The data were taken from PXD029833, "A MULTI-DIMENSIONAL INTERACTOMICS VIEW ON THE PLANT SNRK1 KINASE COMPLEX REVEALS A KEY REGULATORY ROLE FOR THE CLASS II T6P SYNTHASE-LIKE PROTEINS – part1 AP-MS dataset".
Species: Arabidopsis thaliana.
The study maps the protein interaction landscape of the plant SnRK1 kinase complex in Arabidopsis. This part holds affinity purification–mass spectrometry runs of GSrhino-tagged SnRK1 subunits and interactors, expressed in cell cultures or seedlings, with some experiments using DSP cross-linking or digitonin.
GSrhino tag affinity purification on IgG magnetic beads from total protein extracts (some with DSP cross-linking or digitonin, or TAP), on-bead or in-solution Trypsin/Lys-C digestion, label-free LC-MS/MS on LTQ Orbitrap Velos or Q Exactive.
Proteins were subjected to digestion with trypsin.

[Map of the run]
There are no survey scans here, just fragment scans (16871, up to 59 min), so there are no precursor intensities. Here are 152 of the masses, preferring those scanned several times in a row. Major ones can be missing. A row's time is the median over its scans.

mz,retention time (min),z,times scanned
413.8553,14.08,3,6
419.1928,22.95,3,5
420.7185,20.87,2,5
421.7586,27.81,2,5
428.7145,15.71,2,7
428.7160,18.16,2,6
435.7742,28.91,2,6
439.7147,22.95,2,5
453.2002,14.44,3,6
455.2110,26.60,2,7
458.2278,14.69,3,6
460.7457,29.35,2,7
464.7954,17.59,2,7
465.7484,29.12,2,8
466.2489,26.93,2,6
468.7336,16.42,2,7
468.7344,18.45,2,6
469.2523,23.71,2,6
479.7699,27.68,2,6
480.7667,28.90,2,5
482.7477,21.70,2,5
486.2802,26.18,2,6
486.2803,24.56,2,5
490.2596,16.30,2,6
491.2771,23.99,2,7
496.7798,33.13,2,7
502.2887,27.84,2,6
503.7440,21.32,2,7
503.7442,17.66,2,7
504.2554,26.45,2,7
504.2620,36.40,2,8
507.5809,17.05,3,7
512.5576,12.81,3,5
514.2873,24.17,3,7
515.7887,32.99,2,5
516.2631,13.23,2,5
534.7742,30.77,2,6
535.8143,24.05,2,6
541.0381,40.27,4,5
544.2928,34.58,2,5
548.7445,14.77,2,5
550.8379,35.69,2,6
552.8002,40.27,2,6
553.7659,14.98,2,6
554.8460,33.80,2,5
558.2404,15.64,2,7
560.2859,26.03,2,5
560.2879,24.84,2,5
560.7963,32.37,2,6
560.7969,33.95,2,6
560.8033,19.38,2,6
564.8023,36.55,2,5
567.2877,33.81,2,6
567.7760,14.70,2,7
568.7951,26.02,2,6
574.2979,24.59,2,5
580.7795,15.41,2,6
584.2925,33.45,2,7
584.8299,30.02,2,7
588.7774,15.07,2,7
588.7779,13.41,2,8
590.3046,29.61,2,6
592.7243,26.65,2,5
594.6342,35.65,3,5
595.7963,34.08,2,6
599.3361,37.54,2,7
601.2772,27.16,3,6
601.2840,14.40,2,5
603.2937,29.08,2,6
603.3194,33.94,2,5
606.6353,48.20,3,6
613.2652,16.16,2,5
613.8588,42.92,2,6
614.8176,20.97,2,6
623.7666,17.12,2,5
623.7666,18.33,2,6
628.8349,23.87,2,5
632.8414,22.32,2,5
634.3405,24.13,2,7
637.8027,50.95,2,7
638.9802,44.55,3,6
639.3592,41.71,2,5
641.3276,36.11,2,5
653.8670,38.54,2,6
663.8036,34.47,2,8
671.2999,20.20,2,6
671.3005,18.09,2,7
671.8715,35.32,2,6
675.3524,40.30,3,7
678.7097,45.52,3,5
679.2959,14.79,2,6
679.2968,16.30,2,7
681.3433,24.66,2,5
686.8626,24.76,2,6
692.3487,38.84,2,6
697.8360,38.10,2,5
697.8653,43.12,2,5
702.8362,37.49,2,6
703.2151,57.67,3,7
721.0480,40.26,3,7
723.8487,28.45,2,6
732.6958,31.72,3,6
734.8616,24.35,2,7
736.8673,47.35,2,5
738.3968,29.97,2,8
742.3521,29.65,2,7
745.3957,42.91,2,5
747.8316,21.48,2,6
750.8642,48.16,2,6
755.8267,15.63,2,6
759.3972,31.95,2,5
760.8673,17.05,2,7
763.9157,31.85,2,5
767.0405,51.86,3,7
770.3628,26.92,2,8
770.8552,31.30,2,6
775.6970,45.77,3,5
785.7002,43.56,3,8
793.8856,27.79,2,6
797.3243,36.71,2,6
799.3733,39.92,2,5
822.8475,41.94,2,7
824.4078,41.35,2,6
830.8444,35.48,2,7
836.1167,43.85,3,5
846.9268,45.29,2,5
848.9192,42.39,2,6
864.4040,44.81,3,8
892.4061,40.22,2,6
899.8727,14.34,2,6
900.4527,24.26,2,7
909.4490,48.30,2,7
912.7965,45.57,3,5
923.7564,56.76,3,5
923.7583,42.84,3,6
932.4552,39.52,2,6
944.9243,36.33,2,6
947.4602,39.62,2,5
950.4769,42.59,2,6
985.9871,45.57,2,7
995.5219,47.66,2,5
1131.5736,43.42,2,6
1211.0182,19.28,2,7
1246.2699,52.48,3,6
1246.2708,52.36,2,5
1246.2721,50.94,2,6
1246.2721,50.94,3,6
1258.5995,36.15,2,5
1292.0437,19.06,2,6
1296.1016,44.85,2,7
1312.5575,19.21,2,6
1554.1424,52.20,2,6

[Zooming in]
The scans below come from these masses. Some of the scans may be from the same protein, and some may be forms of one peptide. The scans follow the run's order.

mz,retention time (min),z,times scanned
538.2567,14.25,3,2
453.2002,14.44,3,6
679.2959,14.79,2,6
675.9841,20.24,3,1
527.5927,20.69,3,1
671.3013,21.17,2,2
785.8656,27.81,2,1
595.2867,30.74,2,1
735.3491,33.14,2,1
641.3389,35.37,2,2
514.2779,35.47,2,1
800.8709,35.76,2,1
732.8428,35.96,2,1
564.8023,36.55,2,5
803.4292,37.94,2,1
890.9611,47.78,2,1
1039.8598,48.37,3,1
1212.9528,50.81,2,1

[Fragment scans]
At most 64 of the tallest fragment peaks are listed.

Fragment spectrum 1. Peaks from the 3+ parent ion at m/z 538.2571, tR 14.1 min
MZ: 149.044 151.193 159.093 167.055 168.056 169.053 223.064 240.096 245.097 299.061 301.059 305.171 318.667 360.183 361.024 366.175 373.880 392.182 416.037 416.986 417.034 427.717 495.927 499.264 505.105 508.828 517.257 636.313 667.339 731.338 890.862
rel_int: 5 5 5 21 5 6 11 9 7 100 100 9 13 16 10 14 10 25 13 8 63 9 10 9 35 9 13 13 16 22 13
Potential peptides: {"VRDAGHM(+15.99)VPM(+15.99)DQPK": 0.90}
From: Serine carboxypeptidase-like 49 (SCPL49, P32826)
Annotated peaks:
* 392.182 = b7 2+
* 731.338 = y6
* 667.339 = y6-CH4SO
* 366.175 = y6 2+
* 318.667 = b6 2+
* 636.313 = b6
* 499.264 = b5

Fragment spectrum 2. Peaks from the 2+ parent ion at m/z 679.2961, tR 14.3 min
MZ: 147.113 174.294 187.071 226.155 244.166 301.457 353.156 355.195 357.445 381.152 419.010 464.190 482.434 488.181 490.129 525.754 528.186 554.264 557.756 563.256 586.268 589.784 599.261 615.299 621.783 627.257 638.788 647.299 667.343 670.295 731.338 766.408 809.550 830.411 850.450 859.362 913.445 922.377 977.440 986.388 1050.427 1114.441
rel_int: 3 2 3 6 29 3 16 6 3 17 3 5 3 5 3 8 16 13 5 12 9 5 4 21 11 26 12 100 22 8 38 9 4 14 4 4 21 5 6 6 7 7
Potential peptides: {"DAGHM(+15.99)VPM(+15.99)DQPK": 0.99}
From: Serine carboxypeptidase-like 49 (SCPL49, P32826) (or a close relative)
Annotated peaks:
* 647.299 = precursor-CH4SO 2+
* 731.338 = y6
* 244.166 = y2
* 627.257 = b6
* 667.343 = y6-CH4SO
* 913.445 = y8-CH4SO
* 381.152 = b4
* 528.186 = b5
* 353.156 = a4
* 830.411 = y7
* 554.264 = y10-CH4SO 2+
* 563.256 = b6-CH4SO
* 621.783 = y11 2+
* 586.268 = y10 2+
* 766.408 = y7-CH4SO
* 525.754 = y9-CH4SO 2+
* 670.295 = precursor-H2O 2+
* 1050.427 = b10-CH4SO
* 1114.441 = b10
* 355.195 = y3-NH3
* 986.388 = b9
* 977.440 = y8
* 226.155 = y2-H2O
* 488.181 = int PM(+15.99)DQ
* 589.784 = y11-CH4SO 2+
* 464.190 = b5-CH4SO
* 557.756 = y9 2+
* 922.377 = b9-CH4SO
* 599.261 = a6
* 147.113 = y1
* 187.071 = b2

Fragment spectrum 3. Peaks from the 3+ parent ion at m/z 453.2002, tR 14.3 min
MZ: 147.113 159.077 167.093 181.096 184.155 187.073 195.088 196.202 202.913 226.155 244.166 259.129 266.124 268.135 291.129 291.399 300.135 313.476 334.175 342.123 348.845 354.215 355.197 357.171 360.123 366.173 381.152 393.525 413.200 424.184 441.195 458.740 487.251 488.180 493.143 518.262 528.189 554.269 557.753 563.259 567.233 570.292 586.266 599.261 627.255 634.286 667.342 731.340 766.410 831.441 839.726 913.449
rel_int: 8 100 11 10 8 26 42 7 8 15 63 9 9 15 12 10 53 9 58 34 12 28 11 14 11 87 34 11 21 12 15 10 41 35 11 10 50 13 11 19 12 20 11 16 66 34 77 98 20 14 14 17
The same neutral mass as scan 2, in a different charge state and at about the same time. The peaks in common include that scan's b4, b5, b6, y1, y2, y6, y9 2+ and y10 2+.
Potential peptides: {"DAGHM(+15.99)VPM(+15.99)DQPK": 0.99}
From: Serine carboxypeptidase-like 49 (SCPL49, P32826) (or a close relative)
Annotated peaks:
* 159.077 = a2
* 731.340 = y6
* 366.173 = y6 2+
* 667.342 = y6-CH4SO
* 627.255 = b6
* 244.166 = y2
* 334.175 = y6-CH4SO 2+
* 528.189 = b5
* 195.088 = int GH
* 487.251 = y4
* 488.180 = int PM(+15.99)DQ
* 634.286 = y5
* 342.123 = int GHM(+15.99)
* 381.152 = b4
* 354.215 = y3-H2O
* 187.073 = b2
* 766.410 = y7-CH4SO
* 570.292 = y5-CH4SO
* 563.259 = b6-CH4SO
* 913.449 = y8-CH4SO
* 599.261 = a6
* 226.155 = y2-H2O
* 441.195 = int GHM(+15.99)V
* 357.171 = y6-H2O 2+
* 554.269 = y10-CH4SO 2+
* 355.197 = y3-NH3
* 557.753 = y9 2+
* 167.093 = int GH-CO
* 586.266 = y10 2+
* 360.123 = int PM(+15.99)D
* 266.124 = int AGH
* 147.113 = y1

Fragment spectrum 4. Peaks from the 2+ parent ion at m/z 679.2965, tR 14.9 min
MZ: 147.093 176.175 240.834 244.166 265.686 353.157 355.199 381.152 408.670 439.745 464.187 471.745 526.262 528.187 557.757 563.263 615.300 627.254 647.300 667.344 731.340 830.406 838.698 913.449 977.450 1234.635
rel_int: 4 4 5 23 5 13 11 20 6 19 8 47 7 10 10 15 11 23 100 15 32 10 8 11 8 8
Same neutral mass as scan 3, in a different charge state. Shared peaks include that scan's b4, b5, b6, y2, y6 and y9 2+.
Potential peptides: {"DAGHM(+15.99)VPM(+15.99)DQPK": 0.90}
From: Serine carboxypeptidase-like 49 (SCPL49, P32826) (or a close relative)
Annotated peaks:
* 647.300 = precursor-CH4SO 2+
* 731.340 = y6
* 244.166 = y2
* 627.254 = b6
* 381.152 = b4
* 667.344 = y6-CH4SO
* 353.157 = a4
* 355.199 = y3-NH3
* 913.449 = y8-CH4SO
* 557.757 = y9 2+
* 528.187 = b5
* 830.406 = y7
* 977.450 = y8
* 464.187 = b5-CH4SO

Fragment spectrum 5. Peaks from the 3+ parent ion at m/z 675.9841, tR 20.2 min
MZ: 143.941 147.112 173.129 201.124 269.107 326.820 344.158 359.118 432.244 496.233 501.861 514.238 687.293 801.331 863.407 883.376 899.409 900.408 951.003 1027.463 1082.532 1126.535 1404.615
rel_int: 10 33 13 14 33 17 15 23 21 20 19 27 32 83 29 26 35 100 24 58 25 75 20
Potential peptides: {"KAENDENVVEVDHDGVEK": 0.90}
From: Protein SLOW WALKER 2 (SWA2, F4IDC2)
Annotated peaks:
* 900.408 = b8
* 801.331 = b7
* 1126.535 = y10
* 1027.463 = y9
* 147.112 = y1
* 687.293 = b6
* 514.238 = y9 2+
* 883.376 = b8-NH3
* 359.118 = int END
* 432.244 = y4

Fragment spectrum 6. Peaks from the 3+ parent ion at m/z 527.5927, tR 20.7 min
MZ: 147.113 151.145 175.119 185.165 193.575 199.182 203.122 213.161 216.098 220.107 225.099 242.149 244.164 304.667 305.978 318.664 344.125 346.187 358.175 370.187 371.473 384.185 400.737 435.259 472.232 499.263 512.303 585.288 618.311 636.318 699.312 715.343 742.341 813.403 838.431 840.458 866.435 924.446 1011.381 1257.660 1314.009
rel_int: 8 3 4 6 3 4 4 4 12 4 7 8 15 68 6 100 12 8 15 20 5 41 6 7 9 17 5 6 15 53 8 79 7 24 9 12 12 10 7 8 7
Against scan 1, this peptide measures about 31.99 Da lighter. The peaks in common include scan 1's b5, b6 and b6 2+.
Potential peptides: {"VRDAGHMVPMDQPK": 0.90}
From: Serine carboxypeptidase-like 49 (SCPL49, P32826)
Annotated peaks:
* 318.664 = b6 2+
* 715.343 = y6
* 636.318 = b6
* 384.185 = b7 2+
* 499.263 = b5
* 244.164 = y2
* 618.311 = b6-H2O
* 358.175 = y6 2+
* 344.125 = int PMD
* 866.435 = b8
* 838.431 = a8
* 147.113 = y1

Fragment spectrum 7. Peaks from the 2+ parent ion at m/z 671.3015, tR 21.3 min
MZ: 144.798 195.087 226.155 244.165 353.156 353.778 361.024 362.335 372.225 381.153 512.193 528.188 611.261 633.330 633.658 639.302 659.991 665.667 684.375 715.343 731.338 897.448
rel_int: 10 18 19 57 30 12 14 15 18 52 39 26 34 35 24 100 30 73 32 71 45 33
Compared with scan 2, this peptide measures about 15.99 Da lighter. Shared peaks include scan 2's b4, y2 and y6. Shifted by that mass: scan 2's b5 to 512.193, b6 to 611.261.
Potential peptides: {"DAGHMVPM(+15.99)DQPK": 0.90}
From: Serine carboxypeptidase-like 49 (SCPL49, P32826) (or a close relative)
Annotated peaks:
* 639.302 = precursor-CH4SO 2+
* 244.165 = y2
* 381.153 = b4
* 731.338 = y6
* 512.193 = b5
* 611.261 = b6
* 897.448 = y8-CH4SO
* 353.156 = a4
* 226.155 = y2-H2O
* 372.225 = y3

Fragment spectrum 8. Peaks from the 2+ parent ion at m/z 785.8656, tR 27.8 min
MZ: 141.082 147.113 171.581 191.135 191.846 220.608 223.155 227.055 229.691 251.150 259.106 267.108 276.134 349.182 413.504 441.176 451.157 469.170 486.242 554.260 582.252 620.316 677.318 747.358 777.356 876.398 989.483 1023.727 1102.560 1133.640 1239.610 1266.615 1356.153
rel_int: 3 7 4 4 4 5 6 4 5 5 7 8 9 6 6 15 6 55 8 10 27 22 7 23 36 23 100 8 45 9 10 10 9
Potential peptides: {"DSEHILENFHSSR": 0.99}
From: Pumilio homolog 24 (APUM24, Q9LRZ3)
Annotated peaks:
* 989.483 = y8
* 469.170 = b4
* 1102.560 = y9
* 777.356 = precursor-NH3 2+
* 582.252 = b5
* 876.398 = y7
* 747.358 = y6
* 620.316 = y10 2+
* 441.176 = a4
* 1239.610 = y10
* 554.260 = a5
* 486.242 = y4
* 267.108 = int EH
* 677.318 = b6-H2O
* 349.182 = y3
* 451.157 = b4-H2O
* 223.155 = int HI-CO
* 251.150 = int HI

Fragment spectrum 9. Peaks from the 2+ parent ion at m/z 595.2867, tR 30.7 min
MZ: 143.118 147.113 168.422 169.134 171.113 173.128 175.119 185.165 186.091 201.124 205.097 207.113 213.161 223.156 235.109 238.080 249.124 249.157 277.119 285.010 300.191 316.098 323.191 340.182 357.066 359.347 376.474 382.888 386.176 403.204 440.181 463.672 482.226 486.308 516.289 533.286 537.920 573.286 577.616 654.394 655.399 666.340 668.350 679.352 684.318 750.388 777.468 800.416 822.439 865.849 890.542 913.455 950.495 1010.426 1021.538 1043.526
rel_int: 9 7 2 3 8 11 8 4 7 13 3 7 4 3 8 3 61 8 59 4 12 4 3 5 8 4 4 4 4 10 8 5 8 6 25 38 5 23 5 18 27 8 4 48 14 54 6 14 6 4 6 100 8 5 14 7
Potential peptides: {"FEYAYLNNR": 0.99}
From: Isocitrate dehydrogenase [NAD] regulatory subunit 1, mitochondrial (IDH1, Q8LFC0) (or a close relative)
Annotated peaks:
* 913.455 = y7
* 249.124 = a2
* 277.119 = b2
* 750.388 = y6
* 679.352 = y5
* 516.289 = y4
* 403.204 = y3
* 235.109 = int YA
* 175.119 = y1
* 440.181 = b3
* 207.113 = int YA-CO
* 340.182 = y5 2+
* 386.176 = y3-NH3

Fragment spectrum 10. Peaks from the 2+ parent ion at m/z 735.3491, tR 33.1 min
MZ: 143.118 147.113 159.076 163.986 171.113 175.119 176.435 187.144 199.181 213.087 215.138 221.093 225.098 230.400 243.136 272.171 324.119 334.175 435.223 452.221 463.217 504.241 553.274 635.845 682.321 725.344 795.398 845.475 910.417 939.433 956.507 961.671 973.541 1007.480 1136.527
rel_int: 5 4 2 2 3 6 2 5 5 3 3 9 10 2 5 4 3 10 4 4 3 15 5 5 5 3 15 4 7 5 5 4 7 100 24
Potential peptides: {"YGIEPDLETYNR": 0.99}
From: Small ribosomal subunit protein mS86 (rPPR1) (PPR336, Q8LE47) (or a close relative)
Annotated peaks:
* 1007.480 = y8
* 1136.527 = y9
* 504.241 = y8 2+
* 795.398 = y6
* 334.175 = b3
* 221.093 = b2
* 910.417 = y7
* 175.119 = y1
* 682.321 = y5
* 553.274 = y4
* 243.136 = int IE
* 143.118 = int GI-CO
* 435.223 = a4
* 452.221 = y3
* 213.087 = int PD
* 463.217 = b4
* 215.138 = int IE-CO
* 171.113 = int GI

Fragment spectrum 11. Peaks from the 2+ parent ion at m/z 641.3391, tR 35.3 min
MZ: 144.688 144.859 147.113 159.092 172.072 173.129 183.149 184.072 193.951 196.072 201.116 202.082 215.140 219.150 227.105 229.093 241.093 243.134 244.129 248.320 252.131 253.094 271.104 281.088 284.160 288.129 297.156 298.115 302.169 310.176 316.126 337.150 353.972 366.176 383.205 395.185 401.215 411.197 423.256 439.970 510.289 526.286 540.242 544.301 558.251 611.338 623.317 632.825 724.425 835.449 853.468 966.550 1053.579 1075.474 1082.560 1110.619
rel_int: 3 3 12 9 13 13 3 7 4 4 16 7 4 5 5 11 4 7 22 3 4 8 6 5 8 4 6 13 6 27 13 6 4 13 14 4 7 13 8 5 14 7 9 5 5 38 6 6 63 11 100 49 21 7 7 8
Potential peptides: unknown

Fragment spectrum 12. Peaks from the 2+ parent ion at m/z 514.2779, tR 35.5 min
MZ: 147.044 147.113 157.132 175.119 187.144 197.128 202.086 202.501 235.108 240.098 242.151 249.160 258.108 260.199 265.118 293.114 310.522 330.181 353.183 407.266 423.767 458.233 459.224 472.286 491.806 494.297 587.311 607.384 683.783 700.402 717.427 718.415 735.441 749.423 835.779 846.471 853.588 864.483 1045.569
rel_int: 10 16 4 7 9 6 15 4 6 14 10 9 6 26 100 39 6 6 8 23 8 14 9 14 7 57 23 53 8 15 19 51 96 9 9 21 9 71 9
Potential peptides: {"YEQLSFLK": 0.99}
From: Serine carboxypeptidase-like 49 (SCPL49, P32826)
Annotated peaks:
* 265.118 = a2
* 735.441 = y6
* 864.483 = y7
* 494.297 = y4
* 607.384 = y5
* 718.415 = y6-NH3
* 293.114 = b2
* 260.199 = y2
* 407.266 = y3
* 846.471 = y7-H2O
* 717.427 = y6-H2O
* 147.113 = y1
* 240.098 = int EQ-H2O
* 242.151 = int QL
* 235.108 = int SF
* 258.108 = int EQ

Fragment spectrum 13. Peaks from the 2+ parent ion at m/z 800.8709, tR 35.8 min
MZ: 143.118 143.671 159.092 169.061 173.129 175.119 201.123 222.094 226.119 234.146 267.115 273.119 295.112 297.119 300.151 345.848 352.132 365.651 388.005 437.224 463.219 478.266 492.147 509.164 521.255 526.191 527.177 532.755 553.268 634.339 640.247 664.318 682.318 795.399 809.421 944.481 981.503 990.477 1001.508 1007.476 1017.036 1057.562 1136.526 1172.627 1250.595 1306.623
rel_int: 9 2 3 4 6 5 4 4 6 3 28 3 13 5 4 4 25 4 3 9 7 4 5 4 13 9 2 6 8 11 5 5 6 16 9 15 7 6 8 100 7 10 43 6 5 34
Against scan 10, this peptide measures about 131.04 Da heavier. The peaks in common include scan 10's y1, y4, y5, y6, y8 and y9. Shifted by that mass: that scan's b2 to 352.132 (b3 here).
Potential peptides: {"MYGIEPDLETYNR": 0.99}
From: Small ribosomal subunit protein mS86 (rPPR1) (PPR336, Q8LE47) (or a close relative)
Annotated peaks:
* 1007.476 = y8
* 1136.526 = y9
* 1306.623 = y11
* 267.115 = a2
* 352.132 = b3
* 795.399 = y6
* 295.112 = b2
* 553.268 = y4
* 463.219 = int YGIE
* 682.318 = y5
* 175.119 = y1

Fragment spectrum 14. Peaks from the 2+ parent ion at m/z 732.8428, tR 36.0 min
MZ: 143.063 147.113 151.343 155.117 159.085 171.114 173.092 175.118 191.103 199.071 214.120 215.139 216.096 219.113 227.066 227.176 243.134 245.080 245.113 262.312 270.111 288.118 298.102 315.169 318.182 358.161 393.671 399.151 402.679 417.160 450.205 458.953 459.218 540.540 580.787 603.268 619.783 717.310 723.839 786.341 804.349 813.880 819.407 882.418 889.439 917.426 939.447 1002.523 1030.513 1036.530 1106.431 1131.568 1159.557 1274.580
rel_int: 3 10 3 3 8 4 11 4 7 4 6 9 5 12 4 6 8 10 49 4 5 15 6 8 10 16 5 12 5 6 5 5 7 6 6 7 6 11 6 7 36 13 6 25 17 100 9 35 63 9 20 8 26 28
Potential peptides: {"RWMENSLIEDAT": 0.99}
From: Serine carboxypeptidase-like 49 (SCPL49, P32826)
Annotated peaks:
* 917.426 = b7
* 1030.513 = b8
* 804.349 = b6
* 1002.523 = a8
* 1274.580 = b10
* 1159.557 = b9
* 889.439 = a7
* 358.161 = int IED
* 288.118 = y3-H2O
* 173.092 = y2-H2O
* 717.310 = b5
* 215.139 = int IE-CO
* 1131.568 = a9
* 243.134 = int IE
* 315.169 = int NSL
* 191.103 = y2
* 459.218 = b7 2+
* 603.268 = b4
* 786.341 = b6-H2O
* 417.160 = y4-H2O
* 723.839 = precursor-H2O 2+
* 227.176 = int LI
* 393.671 = b6-H2O 2+
* 402.679 = b6 2+
* 450.205 = b7-H2O 2+

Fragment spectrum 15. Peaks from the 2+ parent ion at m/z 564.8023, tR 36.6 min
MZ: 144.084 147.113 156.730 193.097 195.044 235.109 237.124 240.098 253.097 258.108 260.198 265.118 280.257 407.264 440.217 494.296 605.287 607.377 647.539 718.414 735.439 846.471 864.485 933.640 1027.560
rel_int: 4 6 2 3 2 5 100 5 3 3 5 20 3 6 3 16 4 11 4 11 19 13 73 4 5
Compared with scan 12, this peptide measures about 101.05 Da heavier. The peaks in common include scan 12's y1, y2, y3, y4, y5, y6 and y7.
Potential peptides: {"TYEQLSFLK": 0.99}
From: Serine carboxypeptidase-like 49 (SCPL49, P32826)
Annotated peaks:
* 237.124 = a2
* 864.485 = y7
* 265.118 = b2
* 735.439 = y6
* 494.296 = y4
* 846.471 = y7-H2O
* 718.414 = y6-NH3
* 607.377 = y5
* 407.264 = y3
* 147.113 = y1
* 260.198 = y2
* 1027.560 = y8
* 235.109 = int SF
* 240.098 = int EQ-H2O
* 258.108 = int EQ

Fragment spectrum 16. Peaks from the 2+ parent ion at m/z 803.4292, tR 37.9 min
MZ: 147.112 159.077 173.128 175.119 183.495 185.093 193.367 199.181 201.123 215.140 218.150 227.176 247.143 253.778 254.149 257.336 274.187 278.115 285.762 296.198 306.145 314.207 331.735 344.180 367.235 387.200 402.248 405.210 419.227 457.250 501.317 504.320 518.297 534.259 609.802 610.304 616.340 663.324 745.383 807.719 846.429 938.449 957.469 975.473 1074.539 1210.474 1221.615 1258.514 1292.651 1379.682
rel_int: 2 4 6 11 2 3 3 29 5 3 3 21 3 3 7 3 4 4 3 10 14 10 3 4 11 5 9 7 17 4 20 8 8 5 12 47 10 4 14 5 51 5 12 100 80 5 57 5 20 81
Potential peptides: {"ILSAFVETEDVQVR": 0.99}
From: Pumilio homolog 24 (APUM24, Q9LRZ3)
Annotated peaks:
* 975.473 = y8
* 1379.682 = y12
* 1074.539 = y9
* 1221.615 = y10
* 846.429 = y7
* 199.181 = a2
* 227.176 = b2
* 501.317 = y4
* 1292.651 = y11
* 419.227 = int LSAF
* 306.145 = int SAF
* 745.383 = y6
* 957.469 = y8-H2O
* 367.235 = b4-H2O
* 175.119 = y1
* 296.198 = b3-H2O
* 616.340 = y5
* 314.207 = b3
* 402.248 = y3
* 173.128 = int LS-CO
* 201.123 = int LS
* 274.187 = y2
* 159.077 = int SA
* 247.143 = int FV

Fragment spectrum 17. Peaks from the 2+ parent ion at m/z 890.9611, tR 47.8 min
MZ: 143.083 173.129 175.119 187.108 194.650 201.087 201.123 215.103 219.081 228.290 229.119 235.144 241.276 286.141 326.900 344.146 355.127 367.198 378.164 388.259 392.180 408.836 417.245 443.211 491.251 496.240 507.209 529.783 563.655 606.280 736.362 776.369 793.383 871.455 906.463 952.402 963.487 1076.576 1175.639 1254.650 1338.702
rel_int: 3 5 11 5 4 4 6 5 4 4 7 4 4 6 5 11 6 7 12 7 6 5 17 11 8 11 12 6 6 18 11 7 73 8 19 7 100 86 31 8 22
Potential peptides: {"VDLDYVLGIGGFDLER": 0.99}
From: CobW C-terminal domain-containing protein (At1g80480, A0A654ESB2)
Annotated peaks:
* 963.487 = y9
* 1076.576 = y10
* 793.383 = y7
* 1175.639 = y11
* 1338.702 = y12
* 906.463 = y8
* 606.280 = b5
* 417.245 = y3
* 507.209 = int DLDY
* 378.164 = int DYV
* 443.211 = b4
* 175.119 = y1
* 736.362 = y6
* 344.146 = int DLD
* 491.251 = int LDYV
* 229.119 = int DL
* 201.123 = int DL-CO
* 392.180 = int LDY
* 529.783 = y10-H2O 2+
* 215.103 = b2
* 187.108 = a2

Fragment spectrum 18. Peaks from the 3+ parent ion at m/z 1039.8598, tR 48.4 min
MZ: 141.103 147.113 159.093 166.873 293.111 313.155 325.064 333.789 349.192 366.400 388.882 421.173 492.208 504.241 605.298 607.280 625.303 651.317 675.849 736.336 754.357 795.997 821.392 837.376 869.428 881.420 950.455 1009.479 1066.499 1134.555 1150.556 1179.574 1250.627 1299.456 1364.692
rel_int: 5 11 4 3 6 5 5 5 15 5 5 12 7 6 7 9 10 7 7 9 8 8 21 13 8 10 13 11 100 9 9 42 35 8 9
Potential peptides: {"YEQALSIKPDFYEGLLALGQQQFEMAK": 0.99}
From: Protein CLMP1 (CLMP1, O48802)
Annotated peaks:
* 1066.499 = y9
* 1179.574 = y10
* 1250.627 = y11
* 821.392 = b14 2+
* 349.192 = y3
* 421.173 = b3
* 147.113 = y1
* 1009.479 = y8
* 881.420 = y7
* 625.303 = y5
* 736.336 = y6-NH3
* 869.428 = b15-NH3 2+
* 492.208 = b4
* 605.298 = b5
* 293.111 = b2
* 313.155 = y5 2+

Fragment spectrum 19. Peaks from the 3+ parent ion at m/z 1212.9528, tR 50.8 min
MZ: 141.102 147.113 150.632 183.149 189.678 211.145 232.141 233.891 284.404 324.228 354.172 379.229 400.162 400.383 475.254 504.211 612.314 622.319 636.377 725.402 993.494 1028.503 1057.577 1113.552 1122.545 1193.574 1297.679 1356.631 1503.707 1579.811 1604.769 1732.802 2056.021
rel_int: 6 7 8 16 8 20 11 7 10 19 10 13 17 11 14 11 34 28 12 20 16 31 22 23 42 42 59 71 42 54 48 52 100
Potential peptides: {"FDHIVIETTGLANPAPIIQTFYAEEEIFNDVK at M+2": 0.99}
From: CobW C-terminal domain-containing protein (At1g80480, A0A654ESB2)
Annotated peaks:
* 2056.021 = y17
* 1356.631 = y11
* 1297.679 = b12
* 1579.811 = b15
* 1732.802 = y14
* 1604.769 = y13
* 1193.574 = y10
* 1503.707 = y12
* 1122.545 = y9
* 612.314 = b5
* 1028.503 = y17 2+
* 622.319 = y5
* 1113.552 = b10
* 1057.577 = b20-H2O 2+
* 211.145 = int PI
* 725.402 = b6
* 324.228 = int PII
* 400.162 = b3
* 183.149 = int PI-CO
* 993.494 = y8
* 475.254 = y4
* 147.113 = y1

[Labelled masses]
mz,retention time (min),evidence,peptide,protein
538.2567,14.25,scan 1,VRDAGHM(+15.99)VPM(+15.99)DQPK,SCPL49
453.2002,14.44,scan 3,DAGHM(+15.99)VPM(+15.99)DQPK,SCPL49 (or a close relative)
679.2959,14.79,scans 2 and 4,DAGHM(+15.99)VPM(+15.99)DQPK,SCPL49 (or a close relative)
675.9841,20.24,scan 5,KAENDENVVEVDHDGVEK,SWA2
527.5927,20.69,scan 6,VRDAGHMVPMDQPK,SCPL49
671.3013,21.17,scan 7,DAGHMVPM(+15.99)DQPK,SCPL49 (or a close relative)
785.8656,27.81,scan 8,DSEHILENFHSSR,APUM24
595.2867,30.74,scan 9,FEYAYLNNR,IDH1 (or a close relative)
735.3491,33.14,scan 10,YGIEPDLETYNR,PPR336 (or a close relative)
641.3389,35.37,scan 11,unknown,-
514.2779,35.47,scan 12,YEQLSFLK,SCPL49
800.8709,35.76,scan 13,MYGIEPDLETYNR,PPR336 (or a close relative)
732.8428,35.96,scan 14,RWMENSLIEDAT,SCPL49
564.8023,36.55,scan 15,TYEQLSFLK,SCPL49
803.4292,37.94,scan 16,ILSAFVETEDVQVR,APUM24
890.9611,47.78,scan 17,VDLDYVLGIGGFDLER,CobW C-terminal domain-containing protein (A0A654ESB2)
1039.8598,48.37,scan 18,YEQALSIKPDFYEGLLALGQQQFEMAK,CLMP1
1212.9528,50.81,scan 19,FDHIVIETTGLANPAPIIQTFYAEEEIFNDVK at M+2,CobW C-terminal domain-containing protein (A0A654ESB2)

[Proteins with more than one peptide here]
- Scans 1, 2, 3, 4, 6, 7, 12, 14 and 15: 5 peptides of Serine carboxypeptidase-like 49 (SCPL49, P32826). These scans cover residues 460-482 and 490-501 of its 516 residues. 1 of the peptides could also come from a close relative.
- Scans 8 and 16: 2 peptides of Pumilio homolog 24 (APUM24, Q9LRZ3). These scans cover residues 555-567 and 603-616 of its 641 residues.
- Scans 10 and 13: 2 peptides of Small ribosomal subunit protein mS86 (rPPR1) (PPR336, Q8LE47). These scans cover residues 180-192 of its 408 residues. Each could also come from a close relative.
- Scans 17 and 19: 2 peptides of CobW C-terminal domain-containing protein (At1g80480, A0A654ESB2). These scans cover residues 176-207 and 283-298 of its 444 residues.